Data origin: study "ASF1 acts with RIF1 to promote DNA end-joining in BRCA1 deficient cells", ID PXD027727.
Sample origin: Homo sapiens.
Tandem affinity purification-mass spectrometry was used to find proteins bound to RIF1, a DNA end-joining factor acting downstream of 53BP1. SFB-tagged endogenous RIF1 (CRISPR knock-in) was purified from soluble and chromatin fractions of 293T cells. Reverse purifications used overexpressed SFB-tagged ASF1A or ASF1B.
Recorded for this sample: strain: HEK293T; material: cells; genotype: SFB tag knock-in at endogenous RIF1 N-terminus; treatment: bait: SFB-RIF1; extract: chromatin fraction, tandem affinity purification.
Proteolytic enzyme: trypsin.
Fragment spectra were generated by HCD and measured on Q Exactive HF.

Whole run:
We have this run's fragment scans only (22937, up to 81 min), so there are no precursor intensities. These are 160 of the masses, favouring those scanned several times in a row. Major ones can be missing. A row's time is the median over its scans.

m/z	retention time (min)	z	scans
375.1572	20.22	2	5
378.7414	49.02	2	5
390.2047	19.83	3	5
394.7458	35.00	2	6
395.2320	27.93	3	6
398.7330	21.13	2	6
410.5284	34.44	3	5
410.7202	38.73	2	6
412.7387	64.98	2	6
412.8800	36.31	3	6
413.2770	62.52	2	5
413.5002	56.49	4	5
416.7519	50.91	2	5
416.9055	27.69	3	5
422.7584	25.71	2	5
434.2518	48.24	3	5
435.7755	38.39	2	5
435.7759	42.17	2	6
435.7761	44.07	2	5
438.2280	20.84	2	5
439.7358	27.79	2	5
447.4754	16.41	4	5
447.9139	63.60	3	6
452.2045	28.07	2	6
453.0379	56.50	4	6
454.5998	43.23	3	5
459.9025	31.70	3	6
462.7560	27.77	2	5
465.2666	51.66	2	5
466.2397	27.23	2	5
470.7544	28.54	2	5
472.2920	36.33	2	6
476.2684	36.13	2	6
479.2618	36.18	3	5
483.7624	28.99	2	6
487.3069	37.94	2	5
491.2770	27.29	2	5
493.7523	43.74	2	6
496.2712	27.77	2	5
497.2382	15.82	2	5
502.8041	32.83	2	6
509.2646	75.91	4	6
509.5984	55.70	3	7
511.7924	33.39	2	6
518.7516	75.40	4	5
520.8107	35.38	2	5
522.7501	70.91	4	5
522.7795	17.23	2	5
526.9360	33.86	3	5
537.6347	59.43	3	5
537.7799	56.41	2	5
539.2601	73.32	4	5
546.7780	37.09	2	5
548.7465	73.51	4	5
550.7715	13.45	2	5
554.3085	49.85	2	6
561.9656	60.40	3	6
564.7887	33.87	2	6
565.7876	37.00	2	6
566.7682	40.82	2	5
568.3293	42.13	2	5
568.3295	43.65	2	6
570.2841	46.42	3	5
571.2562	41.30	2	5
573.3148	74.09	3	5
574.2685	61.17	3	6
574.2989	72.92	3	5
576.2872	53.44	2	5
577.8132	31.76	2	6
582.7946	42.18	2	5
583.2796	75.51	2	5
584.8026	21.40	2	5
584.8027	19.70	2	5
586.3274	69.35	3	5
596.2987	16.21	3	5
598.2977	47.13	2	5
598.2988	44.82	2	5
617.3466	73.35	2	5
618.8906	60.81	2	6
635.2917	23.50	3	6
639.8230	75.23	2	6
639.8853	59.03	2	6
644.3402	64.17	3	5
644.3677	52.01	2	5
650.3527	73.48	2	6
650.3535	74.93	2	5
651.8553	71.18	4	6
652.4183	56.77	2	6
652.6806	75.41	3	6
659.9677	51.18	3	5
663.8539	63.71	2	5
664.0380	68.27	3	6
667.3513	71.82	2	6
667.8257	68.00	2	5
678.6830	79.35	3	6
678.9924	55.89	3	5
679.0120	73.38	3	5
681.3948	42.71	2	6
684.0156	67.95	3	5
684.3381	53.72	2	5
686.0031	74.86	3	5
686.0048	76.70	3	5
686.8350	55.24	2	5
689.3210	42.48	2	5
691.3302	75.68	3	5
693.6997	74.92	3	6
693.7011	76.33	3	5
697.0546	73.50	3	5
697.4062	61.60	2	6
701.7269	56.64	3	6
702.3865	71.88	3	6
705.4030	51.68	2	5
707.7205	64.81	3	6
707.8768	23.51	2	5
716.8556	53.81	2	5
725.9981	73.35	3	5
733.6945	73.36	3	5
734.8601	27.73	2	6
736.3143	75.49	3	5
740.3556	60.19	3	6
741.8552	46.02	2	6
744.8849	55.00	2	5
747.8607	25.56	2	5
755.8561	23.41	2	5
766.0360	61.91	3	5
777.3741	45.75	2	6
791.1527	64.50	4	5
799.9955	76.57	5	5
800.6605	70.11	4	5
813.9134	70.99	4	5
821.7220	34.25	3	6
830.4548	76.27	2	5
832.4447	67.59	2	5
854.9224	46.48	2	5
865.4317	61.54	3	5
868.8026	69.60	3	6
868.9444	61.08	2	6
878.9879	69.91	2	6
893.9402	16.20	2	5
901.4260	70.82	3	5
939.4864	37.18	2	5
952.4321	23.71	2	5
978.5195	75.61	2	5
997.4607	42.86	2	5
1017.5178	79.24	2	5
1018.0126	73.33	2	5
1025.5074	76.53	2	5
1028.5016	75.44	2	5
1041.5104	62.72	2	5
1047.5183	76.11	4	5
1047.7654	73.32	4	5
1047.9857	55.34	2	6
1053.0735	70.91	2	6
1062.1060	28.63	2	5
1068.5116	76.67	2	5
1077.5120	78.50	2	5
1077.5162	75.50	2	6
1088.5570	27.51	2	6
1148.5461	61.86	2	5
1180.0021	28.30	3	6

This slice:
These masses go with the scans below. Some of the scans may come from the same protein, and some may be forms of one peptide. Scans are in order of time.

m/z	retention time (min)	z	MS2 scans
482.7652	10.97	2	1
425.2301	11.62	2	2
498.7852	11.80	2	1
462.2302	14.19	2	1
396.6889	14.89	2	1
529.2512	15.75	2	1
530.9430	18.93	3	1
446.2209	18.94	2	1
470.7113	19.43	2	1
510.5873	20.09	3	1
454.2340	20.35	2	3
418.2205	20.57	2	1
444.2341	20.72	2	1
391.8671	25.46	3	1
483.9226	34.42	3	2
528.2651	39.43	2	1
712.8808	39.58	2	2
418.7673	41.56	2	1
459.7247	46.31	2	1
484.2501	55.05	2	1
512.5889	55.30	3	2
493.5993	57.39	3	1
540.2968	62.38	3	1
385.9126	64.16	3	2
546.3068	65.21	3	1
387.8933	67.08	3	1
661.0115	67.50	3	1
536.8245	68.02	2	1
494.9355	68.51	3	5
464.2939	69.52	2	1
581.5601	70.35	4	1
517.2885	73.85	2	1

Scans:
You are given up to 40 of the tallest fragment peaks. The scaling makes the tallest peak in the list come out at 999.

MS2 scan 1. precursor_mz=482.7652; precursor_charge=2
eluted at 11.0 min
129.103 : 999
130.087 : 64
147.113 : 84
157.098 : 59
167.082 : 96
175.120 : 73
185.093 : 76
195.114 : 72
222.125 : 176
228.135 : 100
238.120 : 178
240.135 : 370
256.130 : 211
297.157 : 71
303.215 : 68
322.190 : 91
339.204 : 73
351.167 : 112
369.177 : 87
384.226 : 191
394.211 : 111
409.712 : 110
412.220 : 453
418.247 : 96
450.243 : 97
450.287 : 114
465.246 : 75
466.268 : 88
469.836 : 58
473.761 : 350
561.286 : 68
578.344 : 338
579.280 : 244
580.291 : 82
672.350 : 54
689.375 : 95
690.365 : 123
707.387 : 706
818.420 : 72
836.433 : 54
Rank 1: EKEQFRK
P(correct): 90%
Peak labels:
y_1-18	129.103
y_5	707.387
b_2-18	240.135
prec-18^2	473.761
y_4	578.344
y_5-17	690.365
y_3	450.287
b_6^2	409.712
y_6^2	418.247
y_5-18	689.375
b_3-18	369.177
y_1	147.113
b_6	818.420
y_2	303.215
y_1-17	130.087

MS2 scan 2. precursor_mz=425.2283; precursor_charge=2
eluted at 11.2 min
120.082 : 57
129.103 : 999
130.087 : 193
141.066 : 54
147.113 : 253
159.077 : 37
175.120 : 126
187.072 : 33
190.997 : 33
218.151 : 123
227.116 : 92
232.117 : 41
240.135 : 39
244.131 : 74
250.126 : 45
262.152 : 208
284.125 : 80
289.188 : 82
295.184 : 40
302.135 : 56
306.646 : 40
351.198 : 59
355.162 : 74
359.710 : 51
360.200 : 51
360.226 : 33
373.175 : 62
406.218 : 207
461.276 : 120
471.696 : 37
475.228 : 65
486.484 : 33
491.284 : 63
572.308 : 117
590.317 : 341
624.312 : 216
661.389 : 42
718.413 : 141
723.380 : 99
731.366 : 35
Rank 1: KEGEKMK
P(correct): 60%
Competing matches: MKDTVQK (10%)
From: Leiomodin-1 (LMOD1, P29536), if the peptide is right
Peak labels, taking the likeliest candidate:
y_1-18	129.103
y_1	147.113
y_1-17	130.087
b_5	572.308
b_2-18	240.135

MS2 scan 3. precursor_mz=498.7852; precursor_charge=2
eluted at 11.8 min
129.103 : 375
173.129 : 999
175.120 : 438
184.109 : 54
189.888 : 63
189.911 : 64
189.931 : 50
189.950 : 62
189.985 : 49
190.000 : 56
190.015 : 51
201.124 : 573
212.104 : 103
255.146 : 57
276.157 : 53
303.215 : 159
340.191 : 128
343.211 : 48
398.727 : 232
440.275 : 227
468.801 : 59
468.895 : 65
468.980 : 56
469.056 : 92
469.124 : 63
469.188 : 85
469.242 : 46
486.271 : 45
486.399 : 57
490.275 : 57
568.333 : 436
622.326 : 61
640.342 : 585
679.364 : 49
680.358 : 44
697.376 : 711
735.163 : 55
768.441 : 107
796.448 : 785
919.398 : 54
Rank 1: SLVEQHKR
P(correct): 99%
From: Nuclear mitotic apparatus protein 1 (NUMA1, Q14980)
Peak labels:
a_2	173.129
y_6	796.448
y_5	697.376
b_2	201.124
y_1	175.120
y_4	568.333
y_6^2	398.727
y_3	440.275
y_2	303.215
y_5-18^2	340.191
prec-17^2	490.275
y_4-17^2	276.157
y_5-18	679.364

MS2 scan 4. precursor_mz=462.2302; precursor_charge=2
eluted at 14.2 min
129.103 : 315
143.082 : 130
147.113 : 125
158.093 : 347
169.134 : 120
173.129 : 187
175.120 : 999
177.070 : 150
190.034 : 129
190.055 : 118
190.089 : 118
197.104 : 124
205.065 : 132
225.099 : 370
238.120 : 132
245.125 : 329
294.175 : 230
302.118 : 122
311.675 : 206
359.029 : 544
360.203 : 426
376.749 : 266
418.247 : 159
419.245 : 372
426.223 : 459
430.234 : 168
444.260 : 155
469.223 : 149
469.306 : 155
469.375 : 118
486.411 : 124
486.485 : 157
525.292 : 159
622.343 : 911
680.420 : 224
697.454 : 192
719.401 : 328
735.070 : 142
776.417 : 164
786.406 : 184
Rank 1: M[+15.9949]GPPVGGHR
P(correct): 99%
From: Heterogeneous nuclear ribonucleoprotein L (HNRNPL, P14866)
Peak labels:
y_1	175.120
y_6	622.343
y_4	426.223
y_7^2	360.203
y_1-17	158.093
y_7	719.401
y_6^2	311.675
prec-64^2	430.234
y_8	776.417
y_5	525.292
a_2	177.070
b_3-64	238.120
b_2	205.065
b_3	302.118

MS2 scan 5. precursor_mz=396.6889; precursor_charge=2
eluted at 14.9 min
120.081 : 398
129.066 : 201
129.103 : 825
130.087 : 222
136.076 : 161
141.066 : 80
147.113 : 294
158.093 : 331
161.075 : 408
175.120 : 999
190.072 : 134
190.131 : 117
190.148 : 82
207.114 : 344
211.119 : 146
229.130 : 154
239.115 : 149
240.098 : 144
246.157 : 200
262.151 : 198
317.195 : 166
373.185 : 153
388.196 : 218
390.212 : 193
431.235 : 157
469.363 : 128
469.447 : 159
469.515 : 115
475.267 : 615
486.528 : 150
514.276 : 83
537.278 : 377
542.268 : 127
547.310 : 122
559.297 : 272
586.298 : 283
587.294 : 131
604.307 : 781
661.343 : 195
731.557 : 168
Rank 1: GMEGTAAR
P(correct): 99%
From: Chromosome-associated kinesin KIF4A (KIF4A, O95239)
Peak labels:
y_1	175.120
y_6	604.307
y_5	475.267
a_2	161.075
y_1-17	158.093
y_6-18	586.298
y_2	246.157
y_3	317.195
y_2-17	229.130

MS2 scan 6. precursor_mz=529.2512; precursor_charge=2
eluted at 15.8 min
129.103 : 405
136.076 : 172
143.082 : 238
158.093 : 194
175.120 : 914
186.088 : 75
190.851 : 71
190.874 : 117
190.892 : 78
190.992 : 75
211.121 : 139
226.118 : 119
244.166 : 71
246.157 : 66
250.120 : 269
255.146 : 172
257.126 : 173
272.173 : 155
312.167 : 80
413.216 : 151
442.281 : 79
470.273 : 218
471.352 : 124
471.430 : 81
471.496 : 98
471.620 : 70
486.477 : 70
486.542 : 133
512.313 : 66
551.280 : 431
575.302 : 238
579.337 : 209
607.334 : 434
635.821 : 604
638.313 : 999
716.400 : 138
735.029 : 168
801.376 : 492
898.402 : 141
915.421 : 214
Rank 1: AANYSSTSTR
P(correct): 99%
From: Transmembrane protein 43 (TMEM43, Q9BTV4)
Peak labels:
y_6	638.313
y_1	175.120
y_7	801.376
y_5	551.280
b_2	143.082
y_8	915.421
y_1-17	158.093
b_3	257.126
Imm-Y	136.076
y_8-17	898.402
int AN	186.088

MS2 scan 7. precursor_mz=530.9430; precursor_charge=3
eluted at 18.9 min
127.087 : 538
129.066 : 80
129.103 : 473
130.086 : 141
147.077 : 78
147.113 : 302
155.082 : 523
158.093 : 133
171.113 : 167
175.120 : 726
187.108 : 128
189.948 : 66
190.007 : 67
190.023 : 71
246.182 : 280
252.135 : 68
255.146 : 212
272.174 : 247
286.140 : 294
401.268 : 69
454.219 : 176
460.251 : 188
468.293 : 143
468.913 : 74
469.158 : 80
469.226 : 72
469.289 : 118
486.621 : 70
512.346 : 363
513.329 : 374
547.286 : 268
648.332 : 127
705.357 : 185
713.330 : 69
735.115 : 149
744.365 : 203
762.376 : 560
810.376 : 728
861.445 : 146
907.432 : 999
Rank 1: SSTKQPTVGGTSSTPR
P(correct): 99%
From: AT-rich interactive domain-containing protein 2 (ARID2, Q68CP9)
Peak labels:
y_1	175.120
y_8	762.376
int STP	286.140
y_5	547.286
y_2	272.174
y_2-17	255.146
y_8-18	744.365
y_4	460.251
y_7	705.357
y_9	861.445
y_1-17	158.093
y_6	648.332
a_2	147.077
Another precursor seems to contribute: GPPPSYGGSSR [z=2] - b_2 155.082, b_3 252.135, b_8 713.330, y_8 810.376, y_9 907.432

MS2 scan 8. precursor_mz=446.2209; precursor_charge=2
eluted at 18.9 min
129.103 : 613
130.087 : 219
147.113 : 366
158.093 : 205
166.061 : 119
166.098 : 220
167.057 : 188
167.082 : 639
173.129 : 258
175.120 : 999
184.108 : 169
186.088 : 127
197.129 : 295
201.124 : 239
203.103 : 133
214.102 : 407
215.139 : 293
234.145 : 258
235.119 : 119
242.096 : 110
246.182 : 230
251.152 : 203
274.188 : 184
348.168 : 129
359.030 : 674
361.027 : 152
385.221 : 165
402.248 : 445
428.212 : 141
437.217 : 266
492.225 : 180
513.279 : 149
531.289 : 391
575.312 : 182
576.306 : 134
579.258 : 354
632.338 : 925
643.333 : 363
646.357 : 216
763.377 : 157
Rank 1: QMTEQVR
P(correct): 99%
From: Nuclear pore complex protein Nup85 (NUP85, Q9BW27)
Peak labels:
y_1	175.120
y_5	632.338
y_3	402.248
y_4	531.289
prec-18^2	437.217
y_1-17	158.093
y_2	274.188
y_3-17	385.221
y_6	763.377
y_4-18	513.279
b_2-18	242.096

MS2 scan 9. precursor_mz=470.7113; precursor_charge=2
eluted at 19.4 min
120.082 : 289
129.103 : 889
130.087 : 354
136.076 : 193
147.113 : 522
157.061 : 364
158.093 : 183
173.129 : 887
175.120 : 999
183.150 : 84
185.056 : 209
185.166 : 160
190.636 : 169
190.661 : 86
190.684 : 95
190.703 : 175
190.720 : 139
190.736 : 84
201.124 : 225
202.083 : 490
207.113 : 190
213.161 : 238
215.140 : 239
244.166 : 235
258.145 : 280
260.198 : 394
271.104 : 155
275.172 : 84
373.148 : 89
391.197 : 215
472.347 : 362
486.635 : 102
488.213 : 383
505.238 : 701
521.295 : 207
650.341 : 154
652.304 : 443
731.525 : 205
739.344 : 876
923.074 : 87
Rank 1: SNSFNTDR
P(correct): 99%
From: Protein TASOR (TASOR, Q9UK61)
Peak labels:
y_1	175.120
y_6	739.344
y_4	505.238
b_2	202.083
y_5	652.304
y_4-17	488.213
Imm-F	120.082
y_3	391.197
b_2-17	185.056
y_1-17	158.093
b_3-18	271.104

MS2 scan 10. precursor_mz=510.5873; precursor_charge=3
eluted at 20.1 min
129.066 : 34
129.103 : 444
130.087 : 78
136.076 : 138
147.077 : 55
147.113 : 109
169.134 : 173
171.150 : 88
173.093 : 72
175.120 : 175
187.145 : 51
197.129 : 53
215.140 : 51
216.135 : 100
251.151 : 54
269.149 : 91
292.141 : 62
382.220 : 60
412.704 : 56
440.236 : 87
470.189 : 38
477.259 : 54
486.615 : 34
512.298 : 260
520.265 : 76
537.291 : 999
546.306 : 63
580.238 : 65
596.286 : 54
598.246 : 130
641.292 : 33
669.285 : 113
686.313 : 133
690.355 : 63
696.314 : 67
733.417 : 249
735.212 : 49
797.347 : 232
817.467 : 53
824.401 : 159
Rank 1: APEGGEGAQPVPGHAR
P(correct): 90%
From: BCL-6 corepressor (BCOR, Q6W2J9)
Peak labels:
y_5	537.291
y_7	733.417
b_9	797.347
y_1	175.120
int PV-28	169.134
b_7	598.246
b_8	669.285
y_5^2	269.149
y_4	440.236
y_5-17	520.265
b_7-18	580.238
int PGH	292.141
int PV	197.129
int PEGGE	470.189
int GA	129.066
a_8	641.292

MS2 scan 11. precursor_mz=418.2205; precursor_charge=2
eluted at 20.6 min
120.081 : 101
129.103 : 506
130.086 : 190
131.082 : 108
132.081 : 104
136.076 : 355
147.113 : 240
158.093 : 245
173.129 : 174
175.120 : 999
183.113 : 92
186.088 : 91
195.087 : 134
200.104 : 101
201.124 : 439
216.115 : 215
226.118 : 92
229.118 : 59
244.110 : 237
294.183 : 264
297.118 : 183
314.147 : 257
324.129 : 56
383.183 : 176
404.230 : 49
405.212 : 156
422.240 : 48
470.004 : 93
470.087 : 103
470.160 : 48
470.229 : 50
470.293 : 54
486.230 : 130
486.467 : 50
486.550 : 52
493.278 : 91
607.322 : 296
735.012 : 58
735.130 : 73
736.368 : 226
Rank 1: VENAQFK
P(correct): 99%
From: Protein TASOR (TASOR, Q9UK61)
Peak labels:
y_1-18	129.103
a_2	201.124
y_5	607.322
y_2	294.183
int NAQ	314.147
y_1	147.113
y_6	736.368
y_1-17	130.086
y_3-17	405.212
Imm-F	120.081
y_4	493.278
b_2	229.118
y_3-18	404.230
y_3	422.240

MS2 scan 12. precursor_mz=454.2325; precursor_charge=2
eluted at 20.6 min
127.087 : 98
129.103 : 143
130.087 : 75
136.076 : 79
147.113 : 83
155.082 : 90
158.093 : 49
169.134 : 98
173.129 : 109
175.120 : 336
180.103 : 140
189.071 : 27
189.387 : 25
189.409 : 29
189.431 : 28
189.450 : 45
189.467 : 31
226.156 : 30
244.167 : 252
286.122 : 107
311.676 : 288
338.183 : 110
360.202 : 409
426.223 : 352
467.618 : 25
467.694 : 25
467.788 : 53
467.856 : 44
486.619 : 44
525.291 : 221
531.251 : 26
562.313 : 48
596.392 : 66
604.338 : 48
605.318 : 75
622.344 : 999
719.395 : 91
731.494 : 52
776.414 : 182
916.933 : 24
Against scan 4, this peptide measures about 16.00 Da lighter. Recurring here: scan 4's y_1, y_4, y_5, y_6, y_6^2, y_7, y_7^2 and y_8. Shifted by that mass: that scan's b_2 to 189.071, b_3 to 286.122.
Rank 1: MGPPVGGHR
P(correct): 99%
From: Heterogeneous nuclear ribonucleoprotein L (HNRNPL, P14866)
Peak labels:
y_6	622.344
y_7^2	360.202
y_4	426.223
y_1	175.120
y_6^2	311.676
y_5	525.291
y_8	776.414
b_3	286.122
int GP-28	127.087
y_7	719.395
int GP	155.082
y_6-17	605.318
y_1-17	158.093
b_2	189.071

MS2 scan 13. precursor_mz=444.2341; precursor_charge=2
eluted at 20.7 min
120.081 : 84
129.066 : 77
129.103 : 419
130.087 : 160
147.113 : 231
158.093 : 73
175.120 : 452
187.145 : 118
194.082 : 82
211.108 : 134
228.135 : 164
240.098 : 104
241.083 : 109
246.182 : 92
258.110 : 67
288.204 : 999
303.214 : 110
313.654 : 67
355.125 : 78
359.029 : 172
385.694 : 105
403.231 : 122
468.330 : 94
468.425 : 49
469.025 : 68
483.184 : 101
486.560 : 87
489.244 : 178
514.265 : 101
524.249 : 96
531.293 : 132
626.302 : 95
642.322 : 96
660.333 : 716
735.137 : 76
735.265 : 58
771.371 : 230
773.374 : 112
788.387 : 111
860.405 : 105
Rank 1: VQEQDLR
P(correct): 99%
From: Chromodomain-helicase-DNA-binding protein 1-like (CHD1L, Q86WJ1)
Peak labels:
y_2	288.204
y_5	660.333
y_1	175.120
y_6-17	771.371
b_2	228.135
b_2-17	211.108
y_4	531.293
y_3	403.231
y_6	788.387
y_6-18^2	385.694
int QE-18	240.098
y_4-17	514.265
y_5-18	642.322
y_1-17	158.093
int QE	258.110

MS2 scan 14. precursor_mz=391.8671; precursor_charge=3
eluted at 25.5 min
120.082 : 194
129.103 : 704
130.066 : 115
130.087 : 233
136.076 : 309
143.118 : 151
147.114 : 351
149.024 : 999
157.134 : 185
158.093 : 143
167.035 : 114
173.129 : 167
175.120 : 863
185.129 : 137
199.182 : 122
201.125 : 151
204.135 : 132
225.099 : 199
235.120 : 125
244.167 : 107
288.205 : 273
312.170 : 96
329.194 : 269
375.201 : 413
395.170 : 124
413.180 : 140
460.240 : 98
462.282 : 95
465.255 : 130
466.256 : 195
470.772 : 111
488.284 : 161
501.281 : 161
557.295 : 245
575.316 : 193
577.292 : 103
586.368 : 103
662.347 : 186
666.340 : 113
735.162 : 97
Rank 1: HSTSVSSLAER
P(correct): 99%
From: Anaphase-promoting complex subunit 1 (ANAPC1, Q9H1A4)
Peak labels:
y_1	175.120
y_3	375.201
b_2	225.099
y_5	575.316
y_6	662.347
y_4	488.284
y_1-17	158.093
b_4	413.180
b_4-18	395.170

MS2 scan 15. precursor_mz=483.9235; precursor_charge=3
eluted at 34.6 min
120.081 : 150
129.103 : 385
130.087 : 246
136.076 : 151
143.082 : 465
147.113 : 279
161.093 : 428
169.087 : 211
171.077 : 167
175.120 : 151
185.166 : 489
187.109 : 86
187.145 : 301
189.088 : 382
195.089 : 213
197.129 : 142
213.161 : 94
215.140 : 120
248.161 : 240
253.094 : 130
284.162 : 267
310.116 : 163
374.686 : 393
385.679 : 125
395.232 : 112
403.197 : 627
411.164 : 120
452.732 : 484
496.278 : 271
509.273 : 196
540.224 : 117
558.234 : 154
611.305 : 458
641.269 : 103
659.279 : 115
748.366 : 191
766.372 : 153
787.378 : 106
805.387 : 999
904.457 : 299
Rank 1: no reliable match

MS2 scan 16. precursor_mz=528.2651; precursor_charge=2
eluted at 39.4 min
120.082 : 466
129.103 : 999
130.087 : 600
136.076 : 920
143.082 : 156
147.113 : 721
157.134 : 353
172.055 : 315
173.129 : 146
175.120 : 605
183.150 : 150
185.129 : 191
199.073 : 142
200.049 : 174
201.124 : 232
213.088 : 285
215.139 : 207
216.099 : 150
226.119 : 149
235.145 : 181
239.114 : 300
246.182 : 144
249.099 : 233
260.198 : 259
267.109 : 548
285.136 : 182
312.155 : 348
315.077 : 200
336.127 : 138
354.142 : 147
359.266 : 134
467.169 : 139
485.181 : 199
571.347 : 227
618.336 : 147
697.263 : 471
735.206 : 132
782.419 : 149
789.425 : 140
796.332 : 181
Rank 1: HESMPDVLK
P(correct): 99%
From: Protein TASOR (TASOR, Q9UK61)
Peak labels:
y_1-18	129.103
y_1	147.113
y_1-17	130.087
b_2	267.109
b_6	697.263
int PDV	312.155
a_2	239.114
y_2	260.198
b_2-18	249.099
y_5	571.347
b_4	485.181
b_7	796.332
b_3	354.142
y_7	789.425
b_4-18	467.169
y_3	359.266

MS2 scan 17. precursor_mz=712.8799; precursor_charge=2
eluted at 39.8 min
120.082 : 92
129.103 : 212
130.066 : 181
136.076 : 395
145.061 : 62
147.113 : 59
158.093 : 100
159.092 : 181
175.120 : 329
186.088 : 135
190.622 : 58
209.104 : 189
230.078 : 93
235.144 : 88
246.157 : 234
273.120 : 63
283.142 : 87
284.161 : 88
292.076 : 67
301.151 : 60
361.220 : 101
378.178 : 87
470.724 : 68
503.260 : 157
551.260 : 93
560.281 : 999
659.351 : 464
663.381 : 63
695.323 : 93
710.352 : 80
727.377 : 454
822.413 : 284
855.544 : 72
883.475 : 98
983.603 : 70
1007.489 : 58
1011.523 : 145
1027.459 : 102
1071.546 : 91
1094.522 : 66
Rank 1: AQTLGAGVPPGDSVR
P(correct): 90%
From: Isoform PML-2 of Protein PML (PML, P29590-8) (or a close relative)
Peak labels:
y_7	727.377
y_1	175.120
y_11	1011.523
int GAG	186.088
y_3	361.220
y_1-17	158.093
y_9	883.475
b_3-18	283.142
y_7-17	710.352
b_3	301.151

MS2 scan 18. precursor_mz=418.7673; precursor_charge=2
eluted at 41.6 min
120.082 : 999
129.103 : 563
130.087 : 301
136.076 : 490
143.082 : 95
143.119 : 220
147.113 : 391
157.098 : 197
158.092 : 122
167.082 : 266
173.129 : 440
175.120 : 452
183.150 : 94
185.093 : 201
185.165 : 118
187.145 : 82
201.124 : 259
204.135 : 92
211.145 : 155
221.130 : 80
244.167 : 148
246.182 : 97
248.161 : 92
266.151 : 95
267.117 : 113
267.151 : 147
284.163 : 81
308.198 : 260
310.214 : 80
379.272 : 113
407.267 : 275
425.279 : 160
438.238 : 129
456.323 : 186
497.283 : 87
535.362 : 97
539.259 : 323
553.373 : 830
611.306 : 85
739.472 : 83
Rank 1: PSVPPLVK
P(correct): 99%
From: Nucleoporin NDC1 (NDC1, Q9BTX1)
Peak labels:
y_5	553.373
y_1-18	129.103
y_1	147.113
y_1-17	130.087
int VPPL	407.267
b_2-18	167.082
int PPL	308.198
b_2	185.093
a_2	157.098
y_4	456.323
y_2	246.182
b_3-18	266.151
y_7	739.472
b_3	284.163
int PLV	310.214

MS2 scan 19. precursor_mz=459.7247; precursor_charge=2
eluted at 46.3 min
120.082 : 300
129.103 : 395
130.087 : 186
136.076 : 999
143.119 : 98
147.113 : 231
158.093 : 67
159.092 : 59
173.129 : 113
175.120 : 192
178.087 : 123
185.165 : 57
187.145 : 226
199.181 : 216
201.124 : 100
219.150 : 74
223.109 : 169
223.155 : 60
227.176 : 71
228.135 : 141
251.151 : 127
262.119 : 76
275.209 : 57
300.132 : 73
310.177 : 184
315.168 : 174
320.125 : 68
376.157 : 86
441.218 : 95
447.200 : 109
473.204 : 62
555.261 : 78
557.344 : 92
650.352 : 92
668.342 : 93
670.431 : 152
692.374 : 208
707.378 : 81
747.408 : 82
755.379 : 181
Rank 1: YSLNMYK
P(correct): 99%
From: BCL-6 corepressor (BCOR, Q6W2J9)
Peak labels:
Imm-Y	136.076
y_1-18	129.103
y_1	147.113
y_1-17	130.087
y_2	310.177
y_6	755.379
int SLN	315.168
a_2	223.109
y_3	441.218
y_5	668.342
y_4	555.261

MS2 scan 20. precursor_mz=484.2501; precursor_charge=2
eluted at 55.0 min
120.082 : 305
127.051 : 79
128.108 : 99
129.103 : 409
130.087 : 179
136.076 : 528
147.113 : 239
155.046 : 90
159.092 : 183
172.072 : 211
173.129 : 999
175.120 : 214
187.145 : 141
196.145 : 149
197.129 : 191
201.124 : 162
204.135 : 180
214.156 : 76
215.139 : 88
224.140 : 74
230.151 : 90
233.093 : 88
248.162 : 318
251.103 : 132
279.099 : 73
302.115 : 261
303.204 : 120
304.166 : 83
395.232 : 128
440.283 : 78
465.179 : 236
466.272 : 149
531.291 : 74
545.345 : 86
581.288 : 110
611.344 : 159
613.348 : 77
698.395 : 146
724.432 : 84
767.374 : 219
Rank 1: TVWDYVGK
P(correct): 99%
From: Death-inducer obliterator 1 (DIDO1, Q9BTC0)
Peak labels:
a_2	173.129
Imm-Y	136.076
y_1-18	129.103
int WD	302.115
y_1	147.113
int WDY	465.179
y_6	767.374
Imm-W	159.092
y_2	204.135
y_1-17	130.087
b_2	201.124
y_4	466.272
int DY-28	251.103
y_3	303.204
int DY	279.099

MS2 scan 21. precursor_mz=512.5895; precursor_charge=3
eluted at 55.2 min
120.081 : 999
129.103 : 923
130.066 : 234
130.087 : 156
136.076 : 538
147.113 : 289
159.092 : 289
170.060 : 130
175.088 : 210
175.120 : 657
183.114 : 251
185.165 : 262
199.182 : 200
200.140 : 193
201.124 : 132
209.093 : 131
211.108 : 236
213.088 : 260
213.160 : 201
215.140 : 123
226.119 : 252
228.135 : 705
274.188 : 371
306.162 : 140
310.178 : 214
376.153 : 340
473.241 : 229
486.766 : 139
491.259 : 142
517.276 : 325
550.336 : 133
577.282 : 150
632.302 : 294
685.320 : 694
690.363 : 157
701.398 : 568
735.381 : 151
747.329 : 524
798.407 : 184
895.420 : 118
Rank 1: FWKDIVDDNEVR
P(correct): 99%
From: AT-rich interactive domain-containing protein 2 (ARID2, Q68CP9)
Peak labels:
Imm-F	120.081
y_1	175.120
y_6	747.329
y_2	274.188
y_4	517.276
y_5	632.302
Imm-W	159.092
b_5	690.363
b_4	577.282
a_2	306.162

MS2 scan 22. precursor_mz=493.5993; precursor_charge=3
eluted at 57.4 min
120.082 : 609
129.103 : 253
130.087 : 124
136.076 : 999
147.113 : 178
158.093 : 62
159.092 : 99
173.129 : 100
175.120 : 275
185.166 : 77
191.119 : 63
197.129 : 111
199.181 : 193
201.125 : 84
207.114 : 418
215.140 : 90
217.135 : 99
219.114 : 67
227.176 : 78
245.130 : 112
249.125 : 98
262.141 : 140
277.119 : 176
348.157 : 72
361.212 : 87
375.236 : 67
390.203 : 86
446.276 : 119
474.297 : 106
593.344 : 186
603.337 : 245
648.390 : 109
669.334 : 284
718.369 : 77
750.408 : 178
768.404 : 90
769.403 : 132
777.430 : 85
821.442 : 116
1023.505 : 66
Rank 1: LLTQGFTN[+0.9840]WNKR
P(correct): 80%
From: SWI/SNF-related matrix-associated actin-dependent regulator of chromatin subfamily A member 5 (SMARCA5, O60264), if the peptide is right
Peak labels:
Imm-F	120.082
y_1	175.120
y_4	603.337
a_2	199.181
Imm-W	159.092
b_2	227.176
y_5	718.369
y_8	1023.505
y_1-17	158.093

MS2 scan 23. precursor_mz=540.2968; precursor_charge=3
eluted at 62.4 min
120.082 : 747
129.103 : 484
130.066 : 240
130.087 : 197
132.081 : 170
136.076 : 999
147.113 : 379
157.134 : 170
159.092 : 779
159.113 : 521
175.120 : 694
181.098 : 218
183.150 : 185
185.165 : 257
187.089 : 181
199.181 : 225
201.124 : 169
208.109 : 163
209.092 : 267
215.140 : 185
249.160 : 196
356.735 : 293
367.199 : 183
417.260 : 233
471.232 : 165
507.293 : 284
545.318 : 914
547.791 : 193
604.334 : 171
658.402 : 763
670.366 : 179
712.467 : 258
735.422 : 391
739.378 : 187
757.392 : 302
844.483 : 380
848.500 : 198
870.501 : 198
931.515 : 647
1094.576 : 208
Rank 1: QPSVIYSWIQNKR
P(correct): 99%
From: Nucleoporin NDC1 (NDC1, Q9BTX1)
Peak labels:
Imm-Y	136.076
y_4	545.318
Imm-W	159.092
y_5	658.402
y_1	175.120
y_7	931.515
y_6	844.483
b_7-18	757.392
b_5-18	507.293
b_2-17	209.092
y_3	417.260
y_8	1094.576
y_8^2	547.791
y_9^2	604.334
b_2-18	208.109

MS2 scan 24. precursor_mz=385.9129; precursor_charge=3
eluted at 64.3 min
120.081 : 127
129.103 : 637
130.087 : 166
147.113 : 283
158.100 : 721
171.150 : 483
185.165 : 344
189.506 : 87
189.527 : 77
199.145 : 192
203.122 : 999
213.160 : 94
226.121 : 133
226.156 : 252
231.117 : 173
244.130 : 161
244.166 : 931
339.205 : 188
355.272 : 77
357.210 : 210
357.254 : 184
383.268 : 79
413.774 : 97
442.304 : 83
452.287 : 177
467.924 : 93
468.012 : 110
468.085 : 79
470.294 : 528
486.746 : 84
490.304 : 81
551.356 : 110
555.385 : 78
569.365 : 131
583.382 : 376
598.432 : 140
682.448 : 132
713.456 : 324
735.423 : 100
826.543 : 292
Rank 1: MVVLDKLLPK
P(correct): 99%
From: SWI/SNF-related matrix-associated actin-dependent regulator of chromatin subfamily A member 5 (SMARCA5, O60264)
Peak labels:
a_2	203.122
y_2	244.166
y_1-18	129.103
y_6	713.456
y_7	826.543
y_1	147.113
y_2-18	226.156
y_3	357.254
b_2	231.117
y_1-17	130.087
y_5	598.432
y_7^2	413.774
int KLL	355.272

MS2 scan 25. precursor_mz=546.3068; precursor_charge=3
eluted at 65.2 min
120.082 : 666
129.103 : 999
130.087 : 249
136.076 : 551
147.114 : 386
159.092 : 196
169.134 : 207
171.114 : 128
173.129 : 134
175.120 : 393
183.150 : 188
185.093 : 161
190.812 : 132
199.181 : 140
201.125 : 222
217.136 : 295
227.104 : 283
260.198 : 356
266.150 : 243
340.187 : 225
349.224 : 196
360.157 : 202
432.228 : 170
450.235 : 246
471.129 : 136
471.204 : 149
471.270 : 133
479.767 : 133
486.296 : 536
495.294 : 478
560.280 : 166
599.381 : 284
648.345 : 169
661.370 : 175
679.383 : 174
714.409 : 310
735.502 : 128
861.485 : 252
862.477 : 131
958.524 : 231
Rank 1: KTPPAPSPFDLPELK
P(correct): 99%
From: Chromosome-associated kinesin KIF4A (KIF4A, O95239)
Peak labels:
y_1-18	129.103
Imm-F	120.082
y_4	486.296
b_5	495.294
y_1	147.114
y_2	260.198
y_6	714.409
y_5	599.381
int PE	227.104
y_7	861.485
y_1-17	130.087
int PPAPS	450.235
int PPA	266.150
y_8	958.524
b_7^2	340.187
int PFD	360.157
b_7-18	661.370
b_7	679.383
int PS	185.093
y_8^2	479.767

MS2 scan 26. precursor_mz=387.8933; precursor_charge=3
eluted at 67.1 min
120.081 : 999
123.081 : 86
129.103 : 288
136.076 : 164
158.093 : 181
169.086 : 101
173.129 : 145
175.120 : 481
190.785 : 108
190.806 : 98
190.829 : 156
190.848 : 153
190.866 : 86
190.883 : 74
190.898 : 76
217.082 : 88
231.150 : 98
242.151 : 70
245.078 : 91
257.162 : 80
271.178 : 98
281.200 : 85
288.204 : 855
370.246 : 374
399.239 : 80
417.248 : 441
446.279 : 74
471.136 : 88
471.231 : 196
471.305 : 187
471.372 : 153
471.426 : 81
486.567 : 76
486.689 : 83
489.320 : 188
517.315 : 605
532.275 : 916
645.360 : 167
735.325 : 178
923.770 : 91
Rank 1: KGLAFLDELR
P(correct): 99%
From: AT-rich interactive domain-containing protein 2 (ARID2, Q68CP9)
Peak labels:
Imm-F	120.081
y_4	532.275
y_2	288.204
b_5	517.315
y_1	175.120
y_3	417.248
b_4	370.246
a_5	489.320
y_1-17	158.093
y_5	645.360
y_2-17	271.178
int DE	245.078
int DE-28	217.082
b_3-18	281.200
y_3-18	399.239
int GLA	242.151

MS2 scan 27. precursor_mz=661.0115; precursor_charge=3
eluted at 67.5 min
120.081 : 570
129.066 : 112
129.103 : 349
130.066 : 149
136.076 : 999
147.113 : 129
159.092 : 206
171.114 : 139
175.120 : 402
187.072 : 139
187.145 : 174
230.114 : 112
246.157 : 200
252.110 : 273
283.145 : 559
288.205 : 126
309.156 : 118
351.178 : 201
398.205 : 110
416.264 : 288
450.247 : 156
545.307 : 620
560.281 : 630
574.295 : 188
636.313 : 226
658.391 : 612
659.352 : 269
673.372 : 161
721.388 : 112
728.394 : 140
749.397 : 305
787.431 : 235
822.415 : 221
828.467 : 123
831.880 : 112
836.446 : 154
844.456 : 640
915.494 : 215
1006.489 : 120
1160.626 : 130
Rank 1: YFPTQALNFAFKDKYK
P(correct): 90%
From: ADP/ATP translocase 2 (SLC25A5, P05141) (or a close relative)
Peak labels:
Imm-Y	136.076
Imm-F	120.081
a_2	283.145
y_1-18	129.103
y_13^2	787.431
y_7^2	450.247
b_14^2	836.446
y_12-17^2	728.394
y_9	1160.626
y_1	147.113
y_6	828.467
int PTQA	398.205

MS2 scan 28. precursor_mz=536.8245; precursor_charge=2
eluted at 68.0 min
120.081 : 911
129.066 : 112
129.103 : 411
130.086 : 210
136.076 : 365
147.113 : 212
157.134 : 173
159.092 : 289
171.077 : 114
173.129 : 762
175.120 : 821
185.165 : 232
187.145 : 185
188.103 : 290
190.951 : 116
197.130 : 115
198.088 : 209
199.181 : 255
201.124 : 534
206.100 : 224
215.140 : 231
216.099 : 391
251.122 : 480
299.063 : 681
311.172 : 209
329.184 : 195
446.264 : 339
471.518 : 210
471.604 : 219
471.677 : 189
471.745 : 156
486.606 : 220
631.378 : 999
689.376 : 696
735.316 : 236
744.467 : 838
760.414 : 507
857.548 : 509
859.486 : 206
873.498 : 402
Rank 1: NTLITLIER
P(correct): 99%
From: SWI/SNF-related matrix-associated actin-dependent regulator of chromatin subfamily A member 5 (SMARCA5, O60264)
Peak labels:
y_5	631.378
y_6	744.467
y_1	175.120
y_7	857.548
b_2	216.099
a_2	188.103
b_2-18	198.088
b_3-18	311.172
b_3	329.184

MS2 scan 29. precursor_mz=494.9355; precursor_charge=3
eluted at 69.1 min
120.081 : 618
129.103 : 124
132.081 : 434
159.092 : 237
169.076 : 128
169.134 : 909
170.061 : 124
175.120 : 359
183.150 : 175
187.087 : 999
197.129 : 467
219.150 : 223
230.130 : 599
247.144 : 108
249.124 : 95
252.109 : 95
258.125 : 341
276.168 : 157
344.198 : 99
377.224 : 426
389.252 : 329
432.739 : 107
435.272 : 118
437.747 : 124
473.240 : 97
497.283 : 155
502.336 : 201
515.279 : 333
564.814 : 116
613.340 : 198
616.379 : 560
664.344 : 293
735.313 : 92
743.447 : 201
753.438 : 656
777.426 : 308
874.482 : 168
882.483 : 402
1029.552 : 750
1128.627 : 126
Rank 1: none found

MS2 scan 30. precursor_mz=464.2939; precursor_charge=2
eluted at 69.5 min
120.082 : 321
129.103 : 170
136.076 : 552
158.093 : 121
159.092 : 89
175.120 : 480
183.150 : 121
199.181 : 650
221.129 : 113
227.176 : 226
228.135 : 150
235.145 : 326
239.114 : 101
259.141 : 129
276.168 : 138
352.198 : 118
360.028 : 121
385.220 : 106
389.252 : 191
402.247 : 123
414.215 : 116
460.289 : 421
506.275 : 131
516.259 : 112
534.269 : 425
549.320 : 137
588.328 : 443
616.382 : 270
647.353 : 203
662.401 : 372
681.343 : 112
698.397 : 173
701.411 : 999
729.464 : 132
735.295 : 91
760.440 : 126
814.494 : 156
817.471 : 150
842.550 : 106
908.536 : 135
Rank 1: IIIWNLR
P(correct): 99%
From: MORC family CW-type zinc finger protein 3 (MORC3, Q14149)
Peak labels:
y_5	701.411
a_2	199.181
y_1	175.120
y_4	588.328
b_2	227.176
y_6	814.494
y_3	402.247
y_1-17	158.093
int IWN	414.215
y_3-17	385.220
Imm-W	159.092

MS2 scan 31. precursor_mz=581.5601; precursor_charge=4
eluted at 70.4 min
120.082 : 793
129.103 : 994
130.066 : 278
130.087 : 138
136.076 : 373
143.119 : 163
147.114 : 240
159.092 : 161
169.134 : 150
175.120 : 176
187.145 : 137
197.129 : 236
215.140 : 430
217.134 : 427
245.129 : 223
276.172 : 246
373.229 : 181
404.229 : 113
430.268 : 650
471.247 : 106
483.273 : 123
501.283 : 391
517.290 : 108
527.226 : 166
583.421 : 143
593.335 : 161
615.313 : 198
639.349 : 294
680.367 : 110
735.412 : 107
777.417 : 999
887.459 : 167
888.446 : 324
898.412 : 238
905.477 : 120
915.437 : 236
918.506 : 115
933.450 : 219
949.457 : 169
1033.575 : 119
Rank 1: ELFKDWNIPFKQPSYPSVK
P(correct): 99%
From: MKI67 FHA domain-interacting nucleolar phosphoprotein (NIFK, Q9BYG3)
Peak labels:
y_7	777.417
y_1-18	129.103
Imm-F	120.082
y_4	430.268
a_2	215.140
int PF-28	217.134
int PFKQ	501.283
Imm-Y	136.076
y_8-17	888.446
y_11^2	639.349
int FK	276.172
y_1	147.114
b_7-18	915.437
int PF	245.129
b_7	933.450
b_5-18	615.313
y_8-18	887.459
Imm-W	159.092
y_5	593.335
y_1-17	130.087
y_8	905.477
y_9	1033.575
int FKQ	404.229
y_6	680.367
y_9^2	517.290

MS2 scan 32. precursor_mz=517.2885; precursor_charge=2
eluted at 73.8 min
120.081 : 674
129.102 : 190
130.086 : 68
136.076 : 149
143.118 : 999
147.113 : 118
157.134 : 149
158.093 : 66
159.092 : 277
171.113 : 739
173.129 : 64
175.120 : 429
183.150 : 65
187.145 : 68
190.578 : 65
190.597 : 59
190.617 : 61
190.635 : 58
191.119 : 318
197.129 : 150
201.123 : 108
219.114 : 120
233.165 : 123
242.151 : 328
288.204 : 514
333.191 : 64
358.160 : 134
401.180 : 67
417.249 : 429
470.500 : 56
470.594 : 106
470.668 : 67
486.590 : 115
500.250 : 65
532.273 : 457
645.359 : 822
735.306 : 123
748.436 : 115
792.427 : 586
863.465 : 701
Relative to scan 26, this peptide measures about 128.10 Da lighter. The peaks in common include that scan's y_1, y_2, y_3, y_4 and y_5. Moved by the same mass: scan 26's b_4 to 242.151 (b_3 here).
Rank 1: GLAFLDELR
P(correct): 99%
From: AT-rich interactive domain-containing protein 2 (ARID2, Q68CP9)
Peak labels:
a_2	143.118
y_5	645.359
b_2	171.113
y_7	863.465
Imm-F	120.081
y_6	792.427
y_2	288.204
y_4	532.273
y_1	175.120
y_3	417.249
b_3	242.151
int AF-28	191.119
int LDE	358.160
int AF	219.114
y_1-17	158.093

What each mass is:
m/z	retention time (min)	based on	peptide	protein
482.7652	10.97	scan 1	EKEQFRK	-
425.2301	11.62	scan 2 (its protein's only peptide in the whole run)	KEGEKMK (uncertain)	LMOD1, if the peptide is right (rests on one peptide)
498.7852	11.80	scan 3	SLVEQHKR	NUMA1
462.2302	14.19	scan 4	M[+15.9949]GPPVGGHR	HNRNPL
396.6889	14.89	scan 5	GMEGTAAR	KIF4A
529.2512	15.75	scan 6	AANYSSTSTR	TMEM43
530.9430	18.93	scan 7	SSTKQPTVGGTSSTPR	ARID2
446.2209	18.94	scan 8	QMTEQVR	NUP85
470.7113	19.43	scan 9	SNSFNTDR	TASOR
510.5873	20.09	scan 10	APEGGEGAQPVPGHAR	BCOR
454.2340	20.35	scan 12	MGPPVGGHR	HNRNPL
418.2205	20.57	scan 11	VENAQFK	TASOR
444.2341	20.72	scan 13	VQEQDLR	CHD1L
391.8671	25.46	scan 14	HSTSVSSLAER	ANAPC1
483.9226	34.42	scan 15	not assigned	-
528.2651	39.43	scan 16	HESMPDVLK	TASOR
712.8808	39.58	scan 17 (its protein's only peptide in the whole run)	AQTLGAGVPPGDSVR	PML (or a close relative) (rests on one peptide)
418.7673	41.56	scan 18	PSVPPLVK	NDC1
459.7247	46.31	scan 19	YSLNMYK	BCOR
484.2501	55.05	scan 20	TVWDYVGK	DIDO1
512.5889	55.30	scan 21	FWKDIVDDNEVR	ARID2
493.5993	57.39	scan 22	LLTQGFTN[+0.9840]WNKR (uncertain)	SMARCA5, if the peptide is right
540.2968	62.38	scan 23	QPSVIYSWIQNKR	NDC1
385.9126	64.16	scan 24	MVVLDKLLPK	SMARCA5
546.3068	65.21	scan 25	KTPPAPSPFDLPELK	KIF4A
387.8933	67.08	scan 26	KGLAFLDELR	ARID2
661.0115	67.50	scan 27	YFPTQALNFAFKDKYK	SLC25A5 (or a close relative)
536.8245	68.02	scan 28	NTLITLIER	SMARCA5
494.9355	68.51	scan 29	not assigned	-
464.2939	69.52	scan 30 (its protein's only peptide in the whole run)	IIIWNLR	MORC3 (rests on one peptide)
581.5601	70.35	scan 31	ELFKDWNIPFKQPSYPSVK	NIFK
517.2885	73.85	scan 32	GLAFLDELR	ARID2

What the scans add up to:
- Scans 5 and 25: 2 peptides of Chromosome-associated kinesin KIF4A (KIF4A, O95239). These scans cover residues 735-742 and 1180-1194 of its 1232 residues.
- Scans 7, 21, 26 and 32: 4 peptides of AT-rich interactive domain-containing protein 2 (ARID2, Q68CP9). These scans cover residues 15-24, 236-247 and 1713-1728 of its 1835 residues.
- Scans 9, 11 and 16: 3 peptides of Protein TASOR (TASOR, Q9UK61). These scans cover residues 342-349, 518-526 and 833-839 of its 1670 residues.
- Scans 10 and 19: 2 peptides of BCL-6 corepressor (BCOR, Q6W2J9). These scans cover residues 213-219 and 396-411 of its 1755 residues.
- Scans 18 and 23: 2 peptides of Nucleoporin NDC1 (NDC1, Q9BTX1). These scans cover residues 423-430 and 514-526 of its 674 residues.
- Scans 24 and 28: 2 peptides of SWI/SNF-related matrix-associated actin-dependent regulator of chromatin subfamily A member 5 (SMARCA5, O60264). These scans cover residues 485-494 and 1002-1010 of its 1052 residues. Scan 22 may belong here too.